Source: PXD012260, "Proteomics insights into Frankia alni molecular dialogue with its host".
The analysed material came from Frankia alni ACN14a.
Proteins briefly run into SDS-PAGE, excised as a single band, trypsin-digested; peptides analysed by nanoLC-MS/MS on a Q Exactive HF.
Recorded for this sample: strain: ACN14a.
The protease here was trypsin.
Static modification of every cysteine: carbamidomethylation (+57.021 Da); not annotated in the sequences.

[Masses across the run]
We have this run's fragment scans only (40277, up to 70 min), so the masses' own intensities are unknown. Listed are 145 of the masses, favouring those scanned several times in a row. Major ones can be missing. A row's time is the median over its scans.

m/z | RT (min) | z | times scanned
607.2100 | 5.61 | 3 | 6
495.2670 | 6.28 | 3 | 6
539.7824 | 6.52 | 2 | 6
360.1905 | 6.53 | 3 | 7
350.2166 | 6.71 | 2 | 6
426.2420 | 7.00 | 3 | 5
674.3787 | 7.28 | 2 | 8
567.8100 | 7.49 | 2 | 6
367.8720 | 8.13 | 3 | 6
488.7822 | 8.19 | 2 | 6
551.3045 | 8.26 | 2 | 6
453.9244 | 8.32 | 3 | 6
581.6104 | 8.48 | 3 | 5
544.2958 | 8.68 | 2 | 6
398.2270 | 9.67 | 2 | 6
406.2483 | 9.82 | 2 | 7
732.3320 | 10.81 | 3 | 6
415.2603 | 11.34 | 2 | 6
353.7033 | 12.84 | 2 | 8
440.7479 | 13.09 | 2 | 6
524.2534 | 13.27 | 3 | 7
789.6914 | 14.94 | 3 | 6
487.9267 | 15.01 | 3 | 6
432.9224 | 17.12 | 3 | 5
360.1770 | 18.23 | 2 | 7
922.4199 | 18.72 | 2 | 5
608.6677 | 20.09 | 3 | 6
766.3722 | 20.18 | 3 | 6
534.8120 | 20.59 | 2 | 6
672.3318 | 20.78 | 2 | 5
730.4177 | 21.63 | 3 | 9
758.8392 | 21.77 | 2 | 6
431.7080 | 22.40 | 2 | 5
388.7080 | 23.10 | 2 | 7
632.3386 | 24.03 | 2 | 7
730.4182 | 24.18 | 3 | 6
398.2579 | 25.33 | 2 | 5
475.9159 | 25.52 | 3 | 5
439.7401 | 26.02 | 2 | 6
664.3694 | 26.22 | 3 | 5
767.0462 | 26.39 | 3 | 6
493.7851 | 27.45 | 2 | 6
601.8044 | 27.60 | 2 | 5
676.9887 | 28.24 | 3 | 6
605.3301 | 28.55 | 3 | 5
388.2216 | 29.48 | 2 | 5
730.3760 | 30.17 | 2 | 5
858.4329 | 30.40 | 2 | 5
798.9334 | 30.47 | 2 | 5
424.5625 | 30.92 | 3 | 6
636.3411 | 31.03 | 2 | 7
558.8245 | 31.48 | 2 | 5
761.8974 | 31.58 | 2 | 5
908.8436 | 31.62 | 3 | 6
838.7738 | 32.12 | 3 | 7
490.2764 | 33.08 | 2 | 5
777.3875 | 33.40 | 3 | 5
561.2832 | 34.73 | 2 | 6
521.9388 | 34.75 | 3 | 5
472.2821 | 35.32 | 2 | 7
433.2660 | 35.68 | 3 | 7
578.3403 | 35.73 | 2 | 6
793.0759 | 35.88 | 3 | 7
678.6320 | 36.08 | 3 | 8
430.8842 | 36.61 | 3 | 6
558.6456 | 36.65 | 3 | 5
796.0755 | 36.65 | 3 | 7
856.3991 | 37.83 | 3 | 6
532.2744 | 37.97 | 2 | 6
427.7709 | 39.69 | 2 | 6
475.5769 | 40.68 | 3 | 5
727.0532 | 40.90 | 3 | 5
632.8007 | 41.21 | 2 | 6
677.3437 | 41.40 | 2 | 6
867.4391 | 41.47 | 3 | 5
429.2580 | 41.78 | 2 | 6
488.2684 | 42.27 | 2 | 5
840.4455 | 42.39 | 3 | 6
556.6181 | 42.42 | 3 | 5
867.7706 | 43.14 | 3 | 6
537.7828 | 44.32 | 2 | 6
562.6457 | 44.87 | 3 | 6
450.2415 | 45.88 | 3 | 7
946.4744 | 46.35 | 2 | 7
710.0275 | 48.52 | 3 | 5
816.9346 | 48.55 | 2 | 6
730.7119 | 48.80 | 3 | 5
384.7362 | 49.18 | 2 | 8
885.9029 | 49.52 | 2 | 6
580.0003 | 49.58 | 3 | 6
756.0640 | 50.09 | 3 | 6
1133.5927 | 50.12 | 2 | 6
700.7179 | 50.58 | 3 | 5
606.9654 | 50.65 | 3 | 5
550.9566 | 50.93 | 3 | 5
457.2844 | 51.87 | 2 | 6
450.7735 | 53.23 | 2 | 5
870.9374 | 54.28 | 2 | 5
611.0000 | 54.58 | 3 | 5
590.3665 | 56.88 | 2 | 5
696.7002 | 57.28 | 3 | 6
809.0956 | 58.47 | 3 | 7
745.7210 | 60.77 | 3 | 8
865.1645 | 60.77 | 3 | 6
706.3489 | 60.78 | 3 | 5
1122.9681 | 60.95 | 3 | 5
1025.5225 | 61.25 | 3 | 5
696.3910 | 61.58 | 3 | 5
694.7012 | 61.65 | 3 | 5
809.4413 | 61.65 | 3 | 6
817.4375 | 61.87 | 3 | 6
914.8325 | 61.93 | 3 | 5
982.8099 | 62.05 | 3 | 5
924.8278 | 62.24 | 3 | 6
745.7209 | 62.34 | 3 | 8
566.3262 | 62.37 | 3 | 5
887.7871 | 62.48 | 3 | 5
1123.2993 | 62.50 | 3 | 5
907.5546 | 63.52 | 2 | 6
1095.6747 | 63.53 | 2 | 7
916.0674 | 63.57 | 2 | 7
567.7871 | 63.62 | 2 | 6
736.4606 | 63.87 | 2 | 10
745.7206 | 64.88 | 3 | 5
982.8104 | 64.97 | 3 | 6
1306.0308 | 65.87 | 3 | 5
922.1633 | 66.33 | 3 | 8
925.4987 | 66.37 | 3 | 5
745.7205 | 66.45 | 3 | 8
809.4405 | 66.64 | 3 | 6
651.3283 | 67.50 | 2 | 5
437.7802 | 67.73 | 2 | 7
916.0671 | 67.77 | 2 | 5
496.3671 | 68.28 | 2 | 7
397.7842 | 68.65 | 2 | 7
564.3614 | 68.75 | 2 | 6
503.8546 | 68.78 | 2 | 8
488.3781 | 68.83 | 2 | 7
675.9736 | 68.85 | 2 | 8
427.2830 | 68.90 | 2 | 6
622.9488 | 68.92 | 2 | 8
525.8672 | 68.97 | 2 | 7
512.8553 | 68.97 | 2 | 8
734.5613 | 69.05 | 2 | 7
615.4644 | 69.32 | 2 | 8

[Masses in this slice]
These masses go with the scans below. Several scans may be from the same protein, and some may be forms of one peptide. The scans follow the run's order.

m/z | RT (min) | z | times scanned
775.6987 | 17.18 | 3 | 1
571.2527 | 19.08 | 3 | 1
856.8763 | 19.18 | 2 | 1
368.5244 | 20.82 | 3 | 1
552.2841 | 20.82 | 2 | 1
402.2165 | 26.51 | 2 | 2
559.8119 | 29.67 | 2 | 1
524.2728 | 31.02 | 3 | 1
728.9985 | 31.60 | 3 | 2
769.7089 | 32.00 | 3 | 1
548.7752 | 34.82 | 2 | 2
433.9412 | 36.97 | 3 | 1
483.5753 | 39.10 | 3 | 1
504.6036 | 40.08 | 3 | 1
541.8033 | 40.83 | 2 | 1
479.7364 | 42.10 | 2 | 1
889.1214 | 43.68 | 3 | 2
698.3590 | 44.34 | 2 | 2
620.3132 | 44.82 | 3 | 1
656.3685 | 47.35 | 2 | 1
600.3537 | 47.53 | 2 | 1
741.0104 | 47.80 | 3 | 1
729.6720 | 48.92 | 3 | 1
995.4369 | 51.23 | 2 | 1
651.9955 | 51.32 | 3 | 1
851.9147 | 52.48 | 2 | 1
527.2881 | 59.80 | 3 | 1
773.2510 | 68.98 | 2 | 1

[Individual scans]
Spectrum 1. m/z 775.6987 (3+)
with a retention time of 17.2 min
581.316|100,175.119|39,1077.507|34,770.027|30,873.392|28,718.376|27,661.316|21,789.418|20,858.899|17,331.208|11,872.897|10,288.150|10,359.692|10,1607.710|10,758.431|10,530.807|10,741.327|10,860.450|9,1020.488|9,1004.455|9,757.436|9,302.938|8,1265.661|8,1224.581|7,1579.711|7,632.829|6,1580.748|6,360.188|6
Assignment: RMPTKTECPFGCAAHPTAHR (99%)
Source protein: L-alanine:N-amidino-3-keto-scyllo-inosamine aminotransferase (FRAAL4640, Q0RGV4)
Assignments: 581.32 [y5], 175.12 [y1], 1077.51 [y10], 770.03 [precursor-17(3+)], 718.38 [y6], 661.32 [y12(2+)], 789.42 [y7], 872.90 [b15(2+)], 288.15 [b2], 359.69 [y6(2+)], 1607.71 [b14], 741.33 [y13(2+)], 860.45 [y8], 1020.49 [y9], 1004.46 [b8], 1224.58 [y11]

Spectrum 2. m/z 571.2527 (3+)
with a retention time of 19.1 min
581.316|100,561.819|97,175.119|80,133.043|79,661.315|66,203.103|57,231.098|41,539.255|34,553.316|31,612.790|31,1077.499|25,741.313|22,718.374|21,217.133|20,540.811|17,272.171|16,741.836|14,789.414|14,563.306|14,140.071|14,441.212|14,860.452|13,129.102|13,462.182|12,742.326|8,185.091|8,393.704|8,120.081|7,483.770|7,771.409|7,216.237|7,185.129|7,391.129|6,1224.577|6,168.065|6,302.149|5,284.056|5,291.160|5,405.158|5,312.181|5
Relative to scan 1, this peptide measures about 613.34 Da lighter. Shared peaks include that scan's y1, y5, y6, y7, y8, y10, y11 and y12(2+).
Assignment: TECPFGCAAHPTAHR (99%)
Source protein: L-alanine:N-amidino-3-keto-scyllo-inosamine aminotransferase (FRAAL4640, Q0RGV4)
Assignments: 581.32 [y5], 175.12 [y1], 133.04 [C(cam) immonium], 661.32 [y12(2+)], 203.10 [a2], 231.10 [b2], 539.26 [y10(2+)], 612.79 [y11(2+)], 1077.50 [y10], 718.37 [y6], 789.41 [y7], 563.31 [y5-18], 441.21 [y12(3+)], 860.45 [y8], 462.18 [int(CPFG)], 120.08 [F immonium], 771.41 [y7-18], 391.13 [b3], 1224.58 [y11], 302.15 [int(PFG)], 291.16 [y5(2+)], 405.16 [int(CPF)], 312.18 [y2]

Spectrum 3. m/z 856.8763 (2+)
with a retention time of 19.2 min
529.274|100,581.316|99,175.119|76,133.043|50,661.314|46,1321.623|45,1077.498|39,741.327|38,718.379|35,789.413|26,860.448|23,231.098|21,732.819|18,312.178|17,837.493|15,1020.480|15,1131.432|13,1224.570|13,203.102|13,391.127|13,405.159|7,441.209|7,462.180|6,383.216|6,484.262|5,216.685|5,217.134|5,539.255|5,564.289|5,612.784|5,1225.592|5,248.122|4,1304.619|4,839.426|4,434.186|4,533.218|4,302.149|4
Assignment: TECPFGCAAHPTAHR as its M+1 isotope (99%)
Source protein: L-alanine:N-amidino-3-keto-scyllo-inosamine aminotransferase (FRAAL4640, Q0RGV4)
Assignments: 581.32 [y5], 175.12 [y1], 133.04 [C(cam) immonium], 661.31 [y12(2+)], 1321.62 [y12], 1077.50 [y10], 741.33 [y13(2+)], 718.38 [y6], 789.41 [y7], 860.45 [y8], 231.10 [b2], 732.82 [y13-17(2+)], 312.18 [y2], 1020.48 [y9], 1131.43 [b10], 1224.57 [y11], 203.10 [a2], 391.13 [b3], 405.16 [int(CPF)], 462.18 [int(CPFG)], 383.22 [y3], 484.26 [y4], 539.26 [y10(2+)], 564.29 [y5-17], 612.78 [y11(2+)], 533.22 [int(PFGCA)], 302.15 [int(PFG)]

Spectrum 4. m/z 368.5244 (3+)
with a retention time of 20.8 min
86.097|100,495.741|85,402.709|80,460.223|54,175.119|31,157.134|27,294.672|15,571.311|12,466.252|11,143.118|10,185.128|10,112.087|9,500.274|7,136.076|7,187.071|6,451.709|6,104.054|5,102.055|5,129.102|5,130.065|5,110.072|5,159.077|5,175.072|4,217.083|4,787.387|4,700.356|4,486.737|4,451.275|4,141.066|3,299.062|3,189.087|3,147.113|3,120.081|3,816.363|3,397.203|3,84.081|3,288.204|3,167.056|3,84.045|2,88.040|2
Assignment: LADSEAWRR (99%)
Source protein: N-acetyl-gamma-glutamyl-phosphate reductase (argC, Q0RFA6)
Assignments: 86.10 [L/I immonium], 495.74 [y8(2+)], 402.71 [y6(2+)], 460.22 [y7(2+)], 175.12 [y1], 157.13 [a2], 294.67 [y4(2+)], 571.31 [y4-17], 185.13 [b2], 112.09 [R-17 immonium], 500.27 [y3-17], 187.07 [int(AD)], 451.71 [y7-17(2+)], 102.06 [E immonium], 159.08 [int(AD-28)], 217.08 [int(SE)], 787.39 [y6-17], 700.36 [y5-17], 486.74 [y8-18(2+)], 189.09 [int(SE-28)], 84.05 [E-18 immonium], 88.04 [D immonium]

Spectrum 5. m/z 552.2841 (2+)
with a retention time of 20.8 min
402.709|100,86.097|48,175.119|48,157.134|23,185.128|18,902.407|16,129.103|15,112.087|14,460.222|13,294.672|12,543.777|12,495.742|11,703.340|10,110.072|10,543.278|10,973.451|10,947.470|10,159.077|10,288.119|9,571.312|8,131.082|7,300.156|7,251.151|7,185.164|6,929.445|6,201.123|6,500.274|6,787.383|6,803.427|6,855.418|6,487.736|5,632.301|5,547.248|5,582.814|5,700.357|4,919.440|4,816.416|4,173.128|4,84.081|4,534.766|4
The same neutral mass as scan 4, in a different charge state and at about the same time. Shared peaks include that scan's b2, y1, y4(2+), y6(2+), y7(2+) and y8(2+).
Assignment: LADSEAWRR (99%)
Source protein: N-acetyl-gamma-glutamyl-phosphate reductase (argC, Q0RFA6)
Assignments: 402.71 [y6(2+)], 86.10 [L/I immonium], 175.12 [y1], 157.13 [a2], 185.13 [b2], 902.41 [y7-17], 112.09 [R-17 immonium], 460.22 [y7(2+)], 294.67 [y4(2+)], 543.78 [precursor-18(2+) isotope], 495.74 [y8(2+)], 543.28 [precursor-18(2+)], 973.45 [y8-17], 288.12 [int(SEA)], 571.31 [y4-17], 300.16 [b3], 929.45 [b8], 500.27 [y3-17], 787.38 [y6-17], 700.36 [y5-17], 919.44 [y7]

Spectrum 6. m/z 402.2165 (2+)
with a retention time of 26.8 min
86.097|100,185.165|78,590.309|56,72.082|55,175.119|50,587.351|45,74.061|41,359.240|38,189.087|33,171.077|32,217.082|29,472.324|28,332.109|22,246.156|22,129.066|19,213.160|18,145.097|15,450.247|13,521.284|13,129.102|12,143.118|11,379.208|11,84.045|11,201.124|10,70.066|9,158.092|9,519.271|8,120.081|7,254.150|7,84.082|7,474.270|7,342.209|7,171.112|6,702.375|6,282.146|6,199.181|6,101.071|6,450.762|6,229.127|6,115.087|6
Assignment: TDDILAR (98%)
Source protein: L-alanine:N-amidino-3-keto-scyllo-inosamine aminotransferase (FRAAL4640, Q0RGV4)
Assignments: 86.10 [L/I immonium], 175.12 [y1], 587.35 [y5], 74.06 [a1], 359.24 [y3], 189.09 [a2], 217.08 [b2], 472.32 [y4], 332.11 [b3], 246.16 [y2], 158.09 [y1-17], 702.38 [y6], 229.13 [y2-17]

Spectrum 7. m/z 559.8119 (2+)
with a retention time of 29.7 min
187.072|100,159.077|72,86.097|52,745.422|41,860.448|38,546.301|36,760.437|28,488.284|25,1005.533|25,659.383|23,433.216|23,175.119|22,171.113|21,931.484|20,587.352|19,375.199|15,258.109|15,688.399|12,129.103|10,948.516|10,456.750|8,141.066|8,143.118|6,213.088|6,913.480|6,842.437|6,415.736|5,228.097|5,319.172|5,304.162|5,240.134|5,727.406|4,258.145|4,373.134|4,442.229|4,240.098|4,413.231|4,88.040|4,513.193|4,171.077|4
Assignment: IGSTTLINSGR (99%)
Source protein: L-alanine:N-amidino-3-keto-scyllo-inosamine aminotransferase (FRAAL4640, Q0RGV4)
Assignments: 86.10 [L/I immonium], 546.30 [y5], 760.44 [y7], 1005.53 [y10], 659.38 [y6], 433.22 [y4], 175.12 [y1], 171.11 [b2], 931.48 [y9-17], 948.52 [y9], 143.12 [a2], 319.17 [y3], 240.13 [b3-18], 258.15 [b3], 442.23 [b5-18]
Apparently also in the isolation window: DAADGTVLAER, charge 2, m/z 559.28; its peaks: 187.07 [b2], 258.11 [b3], 304.16 [y2], 373.13 [b4], 375.20 [y3], 488.28 [y4], 587.35 [y5], 688.40 [y6], 745.42 [y7], 860.45 [y8]

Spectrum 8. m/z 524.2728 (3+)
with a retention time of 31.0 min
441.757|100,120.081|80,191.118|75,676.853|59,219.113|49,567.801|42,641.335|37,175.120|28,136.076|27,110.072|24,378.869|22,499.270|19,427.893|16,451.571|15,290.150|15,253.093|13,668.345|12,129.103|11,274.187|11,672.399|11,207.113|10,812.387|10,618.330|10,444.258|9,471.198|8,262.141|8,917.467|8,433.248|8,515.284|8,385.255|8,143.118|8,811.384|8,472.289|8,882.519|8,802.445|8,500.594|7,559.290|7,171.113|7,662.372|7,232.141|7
Assignment: AFAFHDHGFRPLR (99%)
Source protein: L-alanine:N-amidino-3-keto-scyllo-inosamine aminotransferase (FRAAL4640, Q0RGV4)
Assignments: 441.76 [y7(2+)], 120.08 [F immonium], 191.12 [a2], 676.85 [y11(2+)], 219.11 [b2], 567.80 [y9(2+)], 641.34 [y10(2+)], 175.12 [y1], 110.07 [H immonium], 499.27 [y8(2+)], 427.89 [y10(3+)], 451.57 [y11(3+)], 290.15 [b3], 253.09 [int(HD)], 668.35 [y11-17(2+)], 471.20 [int(AFHD)], 433.25 [y7-17(2+)], 385.26 [y3], 500.59 [y12(3+)], 559.29 [y9-17(2+)]

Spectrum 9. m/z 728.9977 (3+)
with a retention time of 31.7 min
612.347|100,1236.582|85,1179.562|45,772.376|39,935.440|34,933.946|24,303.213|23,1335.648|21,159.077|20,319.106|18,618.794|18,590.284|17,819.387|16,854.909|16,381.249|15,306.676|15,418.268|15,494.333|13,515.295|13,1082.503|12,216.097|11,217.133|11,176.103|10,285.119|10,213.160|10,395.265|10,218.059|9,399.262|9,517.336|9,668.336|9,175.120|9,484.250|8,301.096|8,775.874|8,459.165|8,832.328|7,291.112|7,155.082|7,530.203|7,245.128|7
Assignment: TGCGTASSQVGPFYCPPDRK (99%)
Source protein: Metalloprotease (FRAAL5601, Q0RE77)
Assignments: 612.35 [y5], 1236.58 [y10], 1179.56 [y9], 772.38 [y6], 935.44 [y7], 933.95 [y17(2+)], 303.21 [y2], 1335.65 [y11], 159.08 [b2], 319.11 [b3], 618.79 [y10(2+)], 590.28 [y9(2+)], 819.39 [y14(2+)], 854.91 [y15(2+)], 306.68 [y5(2+)], 515.30 [y4], 1082.50 [y8], 216.10 [int(SQ)], 217.13 [int(PF-28)], 218.06 [int(GC)], 668.34 [y11(2+)], 301.10 [b3-18], 775.87 [y13(2+)], 459.17 [b5-18], 832.33 [b9-18], 291.11 [a3], 155.08 [int(GP)], 530.20 [b6-18], 245.13 [int(PF)]

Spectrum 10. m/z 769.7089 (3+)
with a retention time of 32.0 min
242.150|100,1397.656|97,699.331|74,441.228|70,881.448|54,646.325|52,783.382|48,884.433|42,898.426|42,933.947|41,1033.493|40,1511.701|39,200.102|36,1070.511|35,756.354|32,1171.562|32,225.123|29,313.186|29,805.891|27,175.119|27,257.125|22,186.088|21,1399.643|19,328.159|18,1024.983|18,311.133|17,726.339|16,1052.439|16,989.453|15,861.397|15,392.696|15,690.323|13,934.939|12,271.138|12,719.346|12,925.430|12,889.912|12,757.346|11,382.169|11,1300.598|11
Assignment: IQAQAGQVNPETWTHGSAQQR (99%)
Source protein: Metalloprotease (FRAAL5601, Q0RE77)
Assignments: 242.15 [b2], 1397.66 [y12], 699.33 [y12(2+)], 646.33 [y6], 783.38 [y7], 884.43 [y8], 898.43 [y16(2+)], 933.95 [y17(2+)], 1033.49 [y19(2+)], 1511.70 [y13], 200.10 [int(QA)], 1070.51 [y9], 756.35 [y13(2+)], 1171.56 [y10], 225.12 [b2-17], 313.19 [b3], 805.89 [y14(2+)], 175.12 [y1], 257.13 [int(QQ)], 186.09 [int(GQ)], 328.16 [int(QAQ)], 1024.98 [y19-17(2+)], 989.45 [y18-17(2+)], 861.40 [y15-17(2+)], 690.32 [y12-18(2+)], 271.14 [int(AQA)], 925.43 [y17-17(2+)], 889.91 [y16-17(2+)], 1300.60 [y11]

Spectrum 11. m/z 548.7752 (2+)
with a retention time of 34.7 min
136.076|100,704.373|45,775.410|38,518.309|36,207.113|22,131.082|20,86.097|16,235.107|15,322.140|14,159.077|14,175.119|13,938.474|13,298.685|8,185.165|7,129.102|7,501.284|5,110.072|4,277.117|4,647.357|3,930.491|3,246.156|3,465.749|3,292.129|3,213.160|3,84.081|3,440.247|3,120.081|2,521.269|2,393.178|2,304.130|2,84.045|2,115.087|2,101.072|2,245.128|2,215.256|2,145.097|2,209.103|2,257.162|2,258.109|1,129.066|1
Assignment: SAYAGEPFVR (99%)
Source protein: N-acetyl-gamma-glutamyl-phosphate reductase (argC, Q0RFA6)
Assignments: 136.08 [Y immonium], 704.37 [y6], 775.41 [y7], 518.31 [y4], 207.11 [int(AY-28)], 131.08 [a2], 235.11 [int(AY)], 322.14 [b3], 159.08 [b2], 175.12 [y1], 938.47 [y8], 501.28 [y4-17], 647.36 [y5], 292.13 [int(YAG)], 120.08 [F immonium], 393.18 [b4], 304.13 [b3-18], 84.05 [E-18 immonium], 101.07 [int(AG-28)], 245.13 [int(PF)], 257.16 [y2-17], 258.11 [int(AGE)], 129.07 [int(AG)]

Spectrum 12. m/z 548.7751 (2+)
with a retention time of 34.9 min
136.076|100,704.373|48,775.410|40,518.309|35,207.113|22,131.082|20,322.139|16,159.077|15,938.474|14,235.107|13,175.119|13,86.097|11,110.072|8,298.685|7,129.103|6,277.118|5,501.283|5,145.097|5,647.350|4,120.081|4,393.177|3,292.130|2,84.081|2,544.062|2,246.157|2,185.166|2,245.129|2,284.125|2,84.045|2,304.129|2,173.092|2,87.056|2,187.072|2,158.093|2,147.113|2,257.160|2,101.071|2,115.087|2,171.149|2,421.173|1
Same precursor as scan 11 and at about the same time. Recurring here: that scan's b3, b4, y1, y4, y5, y6, y7 and y8.
Assignment: SAYAGEPFVR (99%)
Source protein: N-acetyl-gamma-glutamyl-phosphate reductase (argC, Q0RFA6)
Assignments: 136.08 [Y immonium], 704.37 [y6], 775.41 [y7], 518.31 [y4], 207.11 [int(AY-28)], 131.08 [a2], 322.14 [b3], 159.08 [b2], 938.47 [y8], 235.11 [int(AY)], 175.12 [y1], 501.28 [y4-17], 647.35 [y5], 120.08 [F immonium], 393.18 [b4], 292.13 [int(YAG)], 245.13 [int(PF)], 284.13 [int(GEP)], 84.05 [E-18 immonium], 304.13 [b3-18], 187.07 [int(GE)], 158.09 [y1-17], 257.16 [y2-17], 421.17 [int(YAGE)]

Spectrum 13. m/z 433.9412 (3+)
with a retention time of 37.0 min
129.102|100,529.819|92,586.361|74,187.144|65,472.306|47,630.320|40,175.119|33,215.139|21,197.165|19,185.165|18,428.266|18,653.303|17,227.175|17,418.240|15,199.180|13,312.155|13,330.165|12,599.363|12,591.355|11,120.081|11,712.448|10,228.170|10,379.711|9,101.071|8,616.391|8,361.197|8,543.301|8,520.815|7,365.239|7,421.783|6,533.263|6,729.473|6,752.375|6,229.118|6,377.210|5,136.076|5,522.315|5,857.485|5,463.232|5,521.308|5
Assignment: KIDTILATLRR (99%)
Source protein: L-alanine:N-amidino-3-keto-scyllo-inosamine aminotransferase (FRAAL4640, Q0RGV4)
Assignments: 529.82 [y9(2+)], 586.36 [y10(2+)], 472.31 [y8(2+)], 175.12 [y1], 428.27 [precursor-17(3+)], 227.18 [int(IL)], 199.18 [int(IL-28)], 312.16 [int(IDT-18)], 330.17 [int(IDT)], 599.36 [y5-17], 712.45 [y6-17], 616.39 [y5], 520.82 [y9-18(2+)], 365.24 [y6(2+)], 421.78 [y7(2+)], 729.47 [y6], 229.12 [int(ID)], 521.31 [y9-17(2+)]
Apparently also in the isolation window: TLILVKPDGVSR, charge 3, m/z 433.27; its peaks: 215.14 [b2], 418.24 [y4], 533.26 [y5], 630.32 [y6], 857.49 [y8]

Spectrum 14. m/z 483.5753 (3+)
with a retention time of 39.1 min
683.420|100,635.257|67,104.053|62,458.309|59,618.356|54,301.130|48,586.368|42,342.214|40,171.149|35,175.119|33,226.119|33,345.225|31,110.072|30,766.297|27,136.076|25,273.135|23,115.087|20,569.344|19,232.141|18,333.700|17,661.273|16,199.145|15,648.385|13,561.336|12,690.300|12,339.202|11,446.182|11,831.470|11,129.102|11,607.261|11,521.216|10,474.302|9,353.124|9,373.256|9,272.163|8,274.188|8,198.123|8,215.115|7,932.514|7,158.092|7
Assignment: HYYGNMPQLLGR (99%)
Source protein: L-alanine:N-amidino-3-keto-scyllo-inosamine aminotransferase (FRAAL4640, Q0RGV4)
Assignments: 683.42 [y6], 635.26 [b5], 104.05 [M immonium], 458.31 [y4], 301.13 [b2], 586.37 [y5], 342.21 [y6(2+)], 175.12 [y1], 226.12 [int(PQ)], 345.23 [y3], 110.07 [H immonium], 766.30 [b6], 136.08 [Y immonium], 273.14 [a2], 569.34 [y5-17], 232.14 [y2], 333.70 [y6-17(2+)], 339.20 [int(PQL)], 446.18 [b3-18], 607.26 [a5], 521.22 [b4], 198.12 [int(PQ-28)], 215.12 [y2-17], 158.09 [y1-17]
Apparently also in the isolation window: VVVGYTGGVGSTVVR, charge 3, m/z 483.94; its peaks: 199.15 [b2], 274.19 [y2], 373.26 [y3], 474.30 [y4], 561.34 [y5], 618.36 [y6], 831.47 [y9], 932.51 [y10]

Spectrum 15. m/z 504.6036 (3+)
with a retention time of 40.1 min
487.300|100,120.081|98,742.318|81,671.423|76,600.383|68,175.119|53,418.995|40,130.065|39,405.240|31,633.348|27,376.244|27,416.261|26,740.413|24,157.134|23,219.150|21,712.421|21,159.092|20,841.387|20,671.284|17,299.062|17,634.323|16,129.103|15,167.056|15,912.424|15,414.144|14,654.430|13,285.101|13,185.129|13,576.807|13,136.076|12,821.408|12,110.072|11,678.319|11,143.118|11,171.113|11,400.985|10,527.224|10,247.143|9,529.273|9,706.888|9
Assignment: M(+15.99)HELSGAVALAQLR (99%)
Source protein: L-alanine:N-amidino-3-keto-scyllo-inosamine aminotransferase (FRAAL4640, Q0RGV4)
Assignments: 487.30 [y4], 742.32 [b7], 671.42 [y6], 600.38 [y5], 175.12 [y1], 416.26 [y3], 157.13 [int(AL-28)], 841.39 [b8], 671.28 [b6], 912.42 [b9], 414.14 [b3], 285.10 [b2], 185.13 [int(AL)], 110.07 [H immonium], 678.32 [b7-64], 143.12 [int(AV-28)], 171.11 [int(AV)], 527.22 [b4]

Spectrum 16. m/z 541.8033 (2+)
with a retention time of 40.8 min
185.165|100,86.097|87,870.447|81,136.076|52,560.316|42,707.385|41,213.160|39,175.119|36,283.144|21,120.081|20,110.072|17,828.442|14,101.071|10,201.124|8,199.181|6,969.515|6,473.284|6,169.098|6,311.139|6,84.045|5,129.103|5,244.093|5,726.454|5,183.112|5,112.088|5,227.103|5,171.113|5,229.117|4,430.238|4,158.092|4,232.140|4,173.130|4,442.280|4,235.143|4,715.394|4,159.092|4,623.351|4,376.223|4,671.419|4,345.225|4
Assignment: LVYFSQAVR (99%)
Source protein: Metalloprotease (FRAAL5601, Q0RE77)
Assignments: 185.17 [a2], 86.10 [L/I immonium], 870.45 [y7], 136.08 [Y immonium], 560.32 [y5], 707.39 [y6], 213.16 [b2], 175.12 [y1], 283.14 [int(YF-28)], 120.08 [F immonium], 101.07 [Q immonium], 969.52 [y8], 473.28 [y4], 311.14 [int(YF)], 84.05 [Q-17 immonium], 112.09 [R-17 immonium], 171.11 [int(AV)], 158.09 [y1-17], 376.22 [b3], 345.23 [y3]

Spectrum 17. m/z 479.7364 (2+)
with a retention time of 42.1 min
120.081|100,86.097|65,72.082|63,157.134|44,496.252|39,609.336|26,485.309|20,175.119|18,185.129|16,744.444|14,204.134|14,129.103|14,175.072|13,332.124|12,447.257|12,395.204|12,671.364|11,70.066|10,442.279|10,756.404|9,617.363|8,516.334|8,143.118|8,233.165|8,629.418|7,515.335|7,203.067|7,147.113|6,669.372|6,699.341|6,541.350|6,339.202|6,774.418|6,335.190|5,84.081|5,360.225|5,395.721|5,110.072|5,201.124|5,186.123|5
Assignment: DSFLTGYR (99%)
Source protein: Metalloprotease (FRAAL5601, Q0RE77)
Assignments: 120.08 [F immonium], 86.10 [L/I immonium], 496.25 [y4], 609.34 [y5], 175.12 [y1], 175.07 [a2], 332.12 [b3-18], 395.20 [y3], 756.40 [y6], 203.07 [b2]

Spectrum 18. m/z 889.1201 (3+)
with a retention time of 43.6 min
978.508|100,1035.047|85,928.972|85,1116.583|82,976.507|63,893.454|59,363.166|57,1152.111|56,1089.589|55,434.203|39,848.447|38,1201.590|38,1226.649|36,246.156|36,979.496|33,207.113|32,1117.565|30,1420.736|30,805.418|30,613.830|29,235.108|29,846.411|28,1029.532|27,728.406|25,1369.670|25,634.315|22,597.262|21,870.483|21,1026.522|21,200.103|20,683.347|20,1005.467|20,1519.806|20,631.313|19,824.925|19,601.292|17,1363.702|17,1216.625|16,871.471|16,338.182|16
Assignment: YAQAYIVAHEVGHHLQTLTGTEAR (99%)
Source protein: Metalloprotease (FRAAL5601, Q0RE77)
Assignments: 978.51 [y18(2+)], 1035.05 [y19(2+)], 928.97 [y17(2+)], 1116.58 [y20(2+)], 976.51 [y9], 893.45 [y16(2+)], 363.17 [b3], 1089.59 [y10], 434.20 [b4], 848.45 [y8], 1201.59 [b22-18(2+)], 1226.65 [y11], 246.16 [y2], 207.11 [a2], 1420.74 [y13], 613.83 [y11(2+)], 235.11 [b2], 634.32 [y6], 597.26 [b5], 200.10 [int(AQ)], 1519.81 [y14], 824.93 [y15(2+)], 1363.70 [y12]

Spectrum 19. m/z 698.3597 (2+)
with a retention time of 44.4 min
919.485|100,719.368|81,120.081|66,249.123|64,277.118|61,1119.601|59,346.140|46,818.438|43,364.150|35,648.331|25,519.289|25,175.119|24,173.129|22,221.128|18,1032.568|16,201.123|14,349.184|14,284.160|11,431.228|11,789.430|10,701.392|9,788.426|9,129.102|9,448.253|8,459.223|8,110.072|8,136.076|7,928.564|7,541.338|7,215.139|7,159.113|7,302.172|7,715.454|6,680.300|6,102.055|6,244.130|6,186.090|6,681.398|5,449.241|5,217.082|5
Assignment: FESITVAEAVSSR (99%)
Source protein: L-alanine:N-amidino-3-keto-scyllo-inosamine aminotransferase (FRAAL4640, Q0RGV4)
Assignments: 919.49 [y9], 719.37 [y7], 120.08 [F immonium], 249.12 [a2], 277.12 [b2], 1119.60 [y11], 346.14 [b3-18], 818.44 [y8], 364.15 [b3], 648.33 [y6], 519.29 [y5], 175.12 [y1], 173.13 [int(SI-28)], 1032.57 [y10], 201.12 [int(SI)], 349.18 [y3], 284.16 [int(SIT-18)], 431.23 [y4-17], 448.25 [y4], 459.22 [b4-18], 215.14 [int(IT)], 302.17 [int(SIT)], 102.06 [E immonium], 217.08 [int(ES)]

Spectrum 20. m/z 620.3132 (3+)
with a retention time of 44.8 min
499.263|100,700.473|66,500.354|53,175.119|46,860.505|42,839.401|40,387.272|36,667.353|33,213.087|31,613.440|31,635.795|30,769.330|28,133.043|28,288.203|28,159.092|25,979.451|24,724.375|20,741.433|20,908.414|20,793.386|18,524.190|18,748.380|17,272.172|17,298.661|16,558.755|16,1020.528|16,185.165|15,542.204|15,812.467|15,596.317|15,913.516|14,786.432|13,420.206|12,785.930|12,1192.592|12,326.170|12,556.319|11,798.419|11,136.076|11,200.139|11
Assignment: RLNDPAGDCCSLLVLR (99%)
Source protein: L-alanine:N-amidino-3-keto-scyllo-inosamine aminotransferase (FRAAL4640, Q0RGV4)
Assignments: 499.26 [b4], 700.47 [y6], 500.35 [y4], 175.12 [y1], 860.51 [y7], 839.40 [b8], 387.27 [y3], 667.35 [b6], 213.09 [int(DP)], 613.44 [y5], 133.04 [C(cam) immonium], 288.20 [y2], 724.38 [b7], 298.66 [b5(2+)], 1020.53 [y8], 596.32 [b5], 420.21 [b8(2+)], 1192.59 [y10]

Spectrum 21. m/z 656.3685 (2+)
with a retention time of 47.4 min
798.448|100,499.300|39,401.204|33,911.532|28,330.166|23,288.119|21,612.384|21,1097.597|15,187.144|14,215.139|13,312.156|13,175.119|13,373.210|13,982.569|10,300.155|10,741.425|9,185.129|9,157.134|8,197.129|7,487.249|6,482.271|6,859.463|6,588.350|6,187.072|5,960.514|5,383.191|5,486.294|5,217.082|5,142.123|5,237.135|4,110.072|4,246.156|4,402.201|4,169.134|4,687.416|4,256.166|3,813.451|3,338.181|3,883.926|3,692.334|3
Assignment: LTDAIGEIPGVAR (99%)
Source protein: L-alanine:N-amidino-3-keto-scyllo-inosamine aminotransferase (FRAAL4640, Q0RGV4)
Assignments: 798.45 [y8], 499.30 [y5], 401.20 [b4], 911.53 [y9], 330.17 [b3], 288.12 [int(TDA)], 612.38 [y6], 1097.60 [y11], 187.14 [a2], 215.14 [b2], 312.16 [b3-18], 175.12 [y1], 373.21 [a4], 982.57 [y10], 300.16 [int(DAI)], 741.43 [y7], 185.13 [int(AI)], 157.13 [int(AI-28)], 197.13 [b2-18], 482.27 [y5-17], 187.07 [int(DA)], 383.19 [b4-18], 217.08 [int(TD)], 246.16 [y2]
Apparently also in the isolation window: VHTPAGEVTLTGDVSAVVGR, charge 3, m/z 655.69; its peaks: 237.14 [b2], 338.18 [b3], 588.35 [y6], 687.42 [y7], 692.33 [b7], 859.46 [y9], 960.51 [y10]

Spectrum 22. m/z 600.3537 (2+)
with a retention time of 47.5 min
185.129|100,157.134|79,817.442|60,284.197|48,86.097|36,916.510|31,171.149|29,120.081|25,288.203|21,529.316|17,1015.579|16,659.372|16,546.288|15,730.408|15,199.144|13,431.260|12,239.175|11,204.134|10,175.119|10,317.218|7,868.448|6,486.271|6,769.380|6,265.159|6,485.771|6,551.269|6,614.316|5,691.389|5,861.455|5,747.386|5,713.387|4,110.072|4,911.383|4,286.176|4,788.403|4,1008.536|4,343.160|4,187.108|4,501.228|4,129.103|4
Assignment: AIVVSAIDNLGK (99%)
Source protein: N-acetyl-gamma-glutamyl-phosphate reductase (argC, Q0RFA6)
Assignments: 185.13 [b2], 157.13 [a2], 817.44 [y8], 284.20 [b3], 86.10 [L/I immonium], 916.51 [y9], 171.15 [int(VV-28)], 1015.58 [y10], 659.37 [y6], 546.29 [y5], 730.41 [y7], 199.14 [int(VV)], 431.26 [y4], 204.13 [y2], 317.22 [y3], 713.39 [y7-17], 286.18 [int(VVS)], 343.16 [int(IDN)], 187.11 [y2-17], 129.10 [y1-18]

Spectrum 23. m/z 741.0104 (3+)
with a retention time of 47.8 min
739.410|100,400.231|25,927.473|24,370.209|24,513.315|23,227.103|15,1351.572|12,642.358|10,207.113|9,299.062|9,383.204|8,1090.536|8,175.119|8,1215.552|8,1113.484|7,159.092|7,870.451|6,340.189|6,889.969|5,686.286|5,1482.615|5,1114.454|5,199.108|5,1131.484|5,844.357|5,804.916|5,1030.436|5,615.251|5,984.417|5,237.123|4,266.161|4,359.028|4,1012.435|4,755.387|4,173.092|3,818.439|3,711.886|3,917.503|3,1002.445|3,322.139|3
Assignment: AYGGEHAGTWTYGMPELPGAR (99%)
Source protein: N-acetyl-gamma-glutamyl-phosphate reductase (argC, Q0RFA6)
Assignments: 739.41 [y7], 400.23 [y4], 927.47 [y9], 370.21 [y7(2+)], 513.32 [y5], 227.10 [int(PE)], 1351.57 [b13], 642.36 [y6], 207.11 [a2], 383.20 [y4-17], 1090.54 [y10], 175.12 [y1], 1113.48 [b11-18], 159.09 [W immonium], 870.45 [y8], 340.19 [int(PEL)], 686.29 [b7], 1482.62 [b14], 199.11 [int(PE-28)], 1131.48 [b11], 844.36 [b9], 1030.44 [b10], 615.25 [b6], 1012.44 [b10-18], 1002.45 [a10], 322.14 [int(TYG)]

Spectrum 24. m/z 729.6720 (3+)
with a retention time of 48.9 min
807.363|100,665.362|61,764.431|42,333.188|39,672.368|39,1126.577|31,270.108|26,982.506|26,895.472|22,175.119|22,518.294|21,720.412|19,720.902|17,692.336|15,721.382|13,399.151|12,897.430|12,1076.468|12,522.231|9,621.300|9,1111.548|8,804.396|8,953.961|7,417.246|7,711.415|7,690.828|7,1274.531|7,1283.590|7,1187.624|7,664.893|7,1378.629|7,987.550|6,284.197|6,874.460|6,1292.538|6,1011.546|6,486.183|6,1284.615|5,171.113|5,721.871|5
Assignment: YRSDVADPGDESMVFTLER (99%)
Source protein: L-alanine:N-amidino-3-keto-scyllo-inosamine aminotransferase (FRAAL4640, Q0RGV4)
Assignments: 807.36 [b7], 665.36 [y5], 764.43 [y6], 333.19 [y5(2+)], 270.11 [int(DPG)], 982.51 [y8], 895.47 [y7], 175.12 [y1], 518.29 [y4], 692.34 [b6], 399.15 [int(PGDE)], 1076.47 [b10], 522.23 [b4], 621.30 [b5], 1111.55 [y9], 417.25 [y3], 690.83 [y12(2+)], 1274.53 [b12-18], 1283.59 [y11], 1292.54 [b12], 486.18 [int(PGDES)], 171.11 [int(VA)]

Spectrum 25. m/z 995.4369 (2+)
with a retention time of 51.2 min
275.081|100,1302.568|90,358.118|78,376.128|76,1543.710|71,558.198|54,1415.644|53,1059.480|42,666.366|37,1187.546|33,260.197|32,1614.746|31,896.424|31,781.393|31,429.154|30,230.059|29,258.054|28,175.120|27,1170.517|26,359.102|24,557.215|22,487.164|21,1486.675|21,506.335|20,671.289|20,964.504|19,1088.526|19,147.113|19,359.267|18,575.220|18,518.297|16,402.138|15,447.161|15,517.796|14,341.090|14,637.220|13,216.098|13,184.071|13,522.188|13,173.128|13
Assignment: CNTAGAIDQYDDCFVLK (99%)
Source protein: Metalloprotease (FRAAL5601, Q0RE77)
Assignments: 275.08 [b2], 1302.57 [y10], 358.12 [b3-18], 376.13 [b3], 1543.71 [y13], 558.20 [b6-17], 1415.64 [y11], 1059.48 [y8], 666.37 [y5], 1187.55 [y9], 260.20 [y2], 1614.75 [y14], 896.42 [y7], 781.39 [y6], 429.15 [b4-18], 258.05 [b2-17], 1170.52 [y9-17], 359.10 [b3-17], 557.22 [b6-18], 487.16 [b5-17], 1486.68 [y12], 506.34 [y4], 671.29 [b7-17], 147.11 [y1], 359.27 [y3], 575.22 [b6], 447.16 [b4], 216.10 [int(NT)]

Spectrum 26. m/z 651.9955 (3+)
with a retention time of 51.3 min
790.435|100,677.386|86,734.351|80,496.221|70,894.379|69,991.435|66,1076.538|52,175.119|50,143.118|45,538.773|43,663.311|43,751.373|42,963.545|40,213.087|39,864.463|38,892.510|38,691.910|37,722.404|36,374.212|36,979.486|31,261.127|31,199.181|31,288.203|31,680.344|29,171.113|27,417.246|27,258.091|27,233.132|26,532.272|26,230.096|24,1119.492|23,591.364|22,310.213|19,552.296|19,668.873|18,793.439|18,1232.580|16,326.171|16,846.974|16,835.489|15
Assignment: AVIAVHMLGAPCAMDELR (99%)
Source protein: L-alanine:N-amidino-3-keto-scyllo-inosamine aminotransferase (FRAAL4640, Q0RGV4)
Assignments: 734.35 [y6], 496.22 [y8(2+)], 894.38 [y7], 991.44 [y8], 175.12 [y1], 143.12 [a2], 663.31 [y5], 963.55 [b10], 892.51 [b9], 722.40 [b7], 288.20 [y2], 171.11 [b2], 417.25 [y3], 258.09 [int(PC)], 532.27 [y4], 230.10 [int(PC-28)], 1119.49 [y10], 591.36 [b6], 1232.58 [y11], 835.49 [b8]

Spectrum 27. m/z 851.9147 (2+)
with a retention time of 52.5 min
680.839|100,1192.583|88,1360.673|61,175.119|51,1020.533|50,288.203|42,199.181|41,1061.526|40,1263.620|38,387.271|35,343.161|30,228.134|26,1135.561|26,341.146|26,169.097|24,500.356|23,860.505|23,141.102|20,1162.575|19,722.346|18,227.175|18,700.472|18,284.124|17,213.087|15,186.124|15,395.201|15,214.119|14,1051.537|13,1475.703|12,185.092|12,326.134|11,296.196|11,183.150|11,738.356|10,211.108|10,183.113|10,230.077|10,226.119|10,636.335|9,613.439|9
Against scan 20, this peptide measures about 156.10 Da lighter. The peaks in common include scan 20's y2, y3, y4, y5, y6, y7, y8 and y10. Moved by the same mass: that scan's b4 to 343.16 (b3 here).
Assignment: LNDPAGDCCSLLVLR (99%)
Source protein: L-alanine:N-amidino-3-keto-scyllo-inosamine aminotransferase (FRAAL4640, Q0RGV4)
Assignments: 680.84 [y12(2+)], 1192.58 [y10], 1360.67 [y12], 175.12 [y1], 1020.53 [y8], 288.20 [y2], 199.18 [int(LL-28)], 1263.62 [y11], 387.27 [y3], 343.16 [b3], 228.13 [b2], 1135.56 [y9], 341.15 [int(DPAG)], 169.10 [int(PA)], 500.36 [y4], 860.51 [y7], 141.10 [int(PA-28)], 227.18 [int(LL)], 700.47 [y6], 284.12 [int(DPA)], 213.09 [int(DP)], 1475.70 [y13], 185.09 [int(DP-28)], 326.13 [b3-17], 738.36 [y13(2+)], 211.11 [b2-17], 230.08 [int(ND)], 226.12 [int(PAG)], 613.44 [y5]

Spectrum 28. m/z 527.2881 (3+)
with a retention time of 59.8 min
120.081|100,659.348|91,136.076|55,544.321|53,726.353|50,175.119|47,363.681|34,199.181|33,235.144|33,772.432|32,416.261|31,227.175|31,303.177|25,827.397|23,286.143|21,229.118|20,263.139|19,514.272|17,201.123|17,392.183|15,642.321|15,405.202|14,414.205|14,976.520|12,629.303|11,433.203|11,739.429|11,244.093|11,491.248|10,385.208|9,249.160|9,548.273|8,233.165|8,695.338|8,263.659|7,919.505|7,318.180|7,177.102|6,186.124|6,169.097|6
Assignment: VYIDLGFLDQLQR (99%)
Source protein: Metalloprotease (FRAAL5601, Q0RE77)
Assignments: 120.08 [F immonium], 659.35 [y5], 136.08 [Y immonium], 544.32 [y4], 175.12 [y1], 235.14 [a2], 772.43 [y6], 416.26 [y3], 303.18 [y2], 286.14 [int(DLG)], 229.12 [int(ID)], 263.14 [b2], 201.12 [int(ID-28)], 392.18 [int(YID)], 642.32 [y5-17], 976.52 [y8], 244.09 [int(DQ)], 491.25 [b4], 919.51 [y7], 318.18 [int(LGF)]

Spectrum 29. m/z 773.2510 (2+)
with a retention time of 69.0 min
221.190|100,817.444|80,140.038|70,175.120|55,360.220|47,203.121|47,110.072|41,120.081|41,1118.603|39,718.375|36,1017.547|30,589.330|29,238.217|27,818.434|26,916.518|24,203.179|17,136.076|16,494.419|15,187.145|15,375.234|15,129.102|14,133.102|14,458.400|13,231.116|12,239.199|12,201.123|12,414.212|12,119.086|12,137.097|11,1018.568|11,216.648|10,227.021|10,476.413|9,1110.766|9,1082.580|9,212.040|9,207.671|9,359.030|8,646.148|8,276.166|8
Assignment: none found
Seems to contain ions of: MVESLQISAQLTTVVEVDVTR, charge 3, m/z 773.41; its peaks: 175.12 [y1], 231.12 [b2], 276.17 [y2], 375.23 [y3], 589.33 [y5], 718.38 [y6], 817.44 [y7], 1118.60 [y10]

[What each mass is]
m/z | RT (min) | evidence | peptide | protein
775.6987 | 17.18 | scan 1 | RMPTKTECPFGCAAHPTAHR | L-alanine:N-amidino-3-keto-scyllo-inosamine aminotransferase (Q0RGV4)
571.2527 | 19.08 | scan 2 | TECPFGCAAHPTAHR | L-alanine:N-amidino-3-keto-scyllo-inosamine aminotransferase (Q0RGV4)
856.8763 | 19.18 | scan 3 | TECPFGCAAHPTAHR as its M+1 isotope | L-alanine:N-amidino-3-keto-scyllo-inosamine aminotransferase (Q0RGV4)
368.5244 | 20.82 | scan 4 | LADSEAWRR | argC
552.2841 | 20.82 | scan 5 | LADSEAWRR | argC
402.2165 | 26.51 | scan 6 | TDDILAR | L-alanine:N-amidino-3-keto-scyllo-inosamine aminotransferase (Q0RGV4)
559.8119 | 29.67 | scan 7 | IGSTTLINSGR | L-alanine:N-amidino-3-keto-scyllo-inosamine aminotransferase (Q0RGV4)
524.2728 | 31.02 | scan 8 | AFAFHDHGFRPLR | L-alanine:N-amidino-3-keto-scyllo-inosamine aminotransferase (Q0RGV4)
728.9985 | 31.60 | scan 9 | TGCGTASSQVGPFYCPPDRK | Metalloprotease (Q0RE77)
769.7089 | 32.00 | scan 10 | IQAQAGQVNPETWTHGSAQQR | Metalloprotease (Q0RE77)
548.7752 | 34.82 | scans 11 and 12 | SAYAGEPFVR | argC
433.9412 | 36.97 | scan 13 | KIDTILATLRR | L-alanine:N-amidino-3-keto-scyllo-inosamine aminotransferase (Q0RGV4)
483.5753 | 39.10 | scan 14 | HYYGNMPQLLGR | L-alanine:N-amidino-3-keto-scyllo-inosamine aminotransferase (Q0RGV4)
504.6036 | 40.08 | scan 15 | M(+15.99)HELSGAVALAQLR | L-alanine:N-amidino-3-keto-scyllo-inosamine aminotransferase (Q0RGV4)
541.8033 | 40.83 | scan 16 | LVYFSQAVR | Metalloprotease (Q0RE77)
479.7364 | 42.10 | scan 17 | DSFLTGYR | Metalloprotease (Q0RE77)
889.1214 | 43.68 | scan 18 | YAQAYIVAHEVGHHLQTLTGTEAR | Metalloprotease (Q0RE77)
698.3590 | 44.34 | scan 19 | FESITVAEAVSSR | L-alanine:N-amidino-3-keto-scyllo-inosamine aminotransferase (Q0RGV4)
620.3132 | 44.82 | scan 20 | RLNDPAGDCCSLLVLR | L-alanine:N-amidino-3-keto-scyllo-inosamine aminotransferase (Q0RGV4)
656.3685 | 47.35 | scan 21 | LTDAIGEIPGVAR | L-alanine:N-amidino-3-keto-scyllo-inosamine aminotransferase (Q0RGV4)
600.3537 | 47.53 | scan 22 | AIVVSAIDNLGK | argC
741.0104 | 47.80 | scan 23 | AYGGEHAGTWTYGMPELPGAR | argC
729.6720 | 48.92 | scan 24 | YRSDVADPGDESMVFTLER | L-alanine:N-amidino-3-keto-scyllo-inosamine aminotransferase (Q0RGV4)
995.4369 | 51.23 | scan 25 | CNTAGAIDQYDDCFVLK | Metalloprotease (Q0RE77)
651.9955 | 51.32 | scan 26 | AVIAVHMLGAPCAMDELR | L-alanine:N-amidino-3-keto-scyllo-inosamine aminotransferase (Q0RGV4)
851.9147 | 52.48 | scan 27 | LNDPAGDCCSLLVLR | L-alanine:N-amidino-3-keto-scyllo-inosamine aminotransferase (Q0RGV4)
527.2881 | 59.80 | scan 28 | VYIDLGFLDQLQR | Metalloprotease (Q0RE77)
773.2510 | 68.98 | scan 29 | no label | -

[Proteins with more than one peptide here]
- Scans 1, 2, 3, 6, 7, 8, 13, 14, 15, 19, 20, 21, 24, 26 and 27: 14 peptides of L-alanine:N-amidino-3-keto-scyllo-inosamine aminotransferase (FRAAL4640, Q0RGV4). These scans cover residues 29-47, 130-147, 210-222, 238-262, 267-279, 281-352 and 361-367 of its 420 residues.
- Scans 4, 5, 11, 12, 22 and 23: 4 peptides of N-acetyl-gamma-glutamyl-phosphate reductase (argC, Q0RFA6). These scans cover residues 97-126, 255-264 and 296-307 of its 336 residues.
- Scans 9, 10, 16, 17, 18, 25 and 28: 7 peptides of Metalloprotease (FRAAL5601, Q0RE77). These scans cover residues 79-95, 120-161, 169-192, 254-274 and 276-283 of its 296 residues.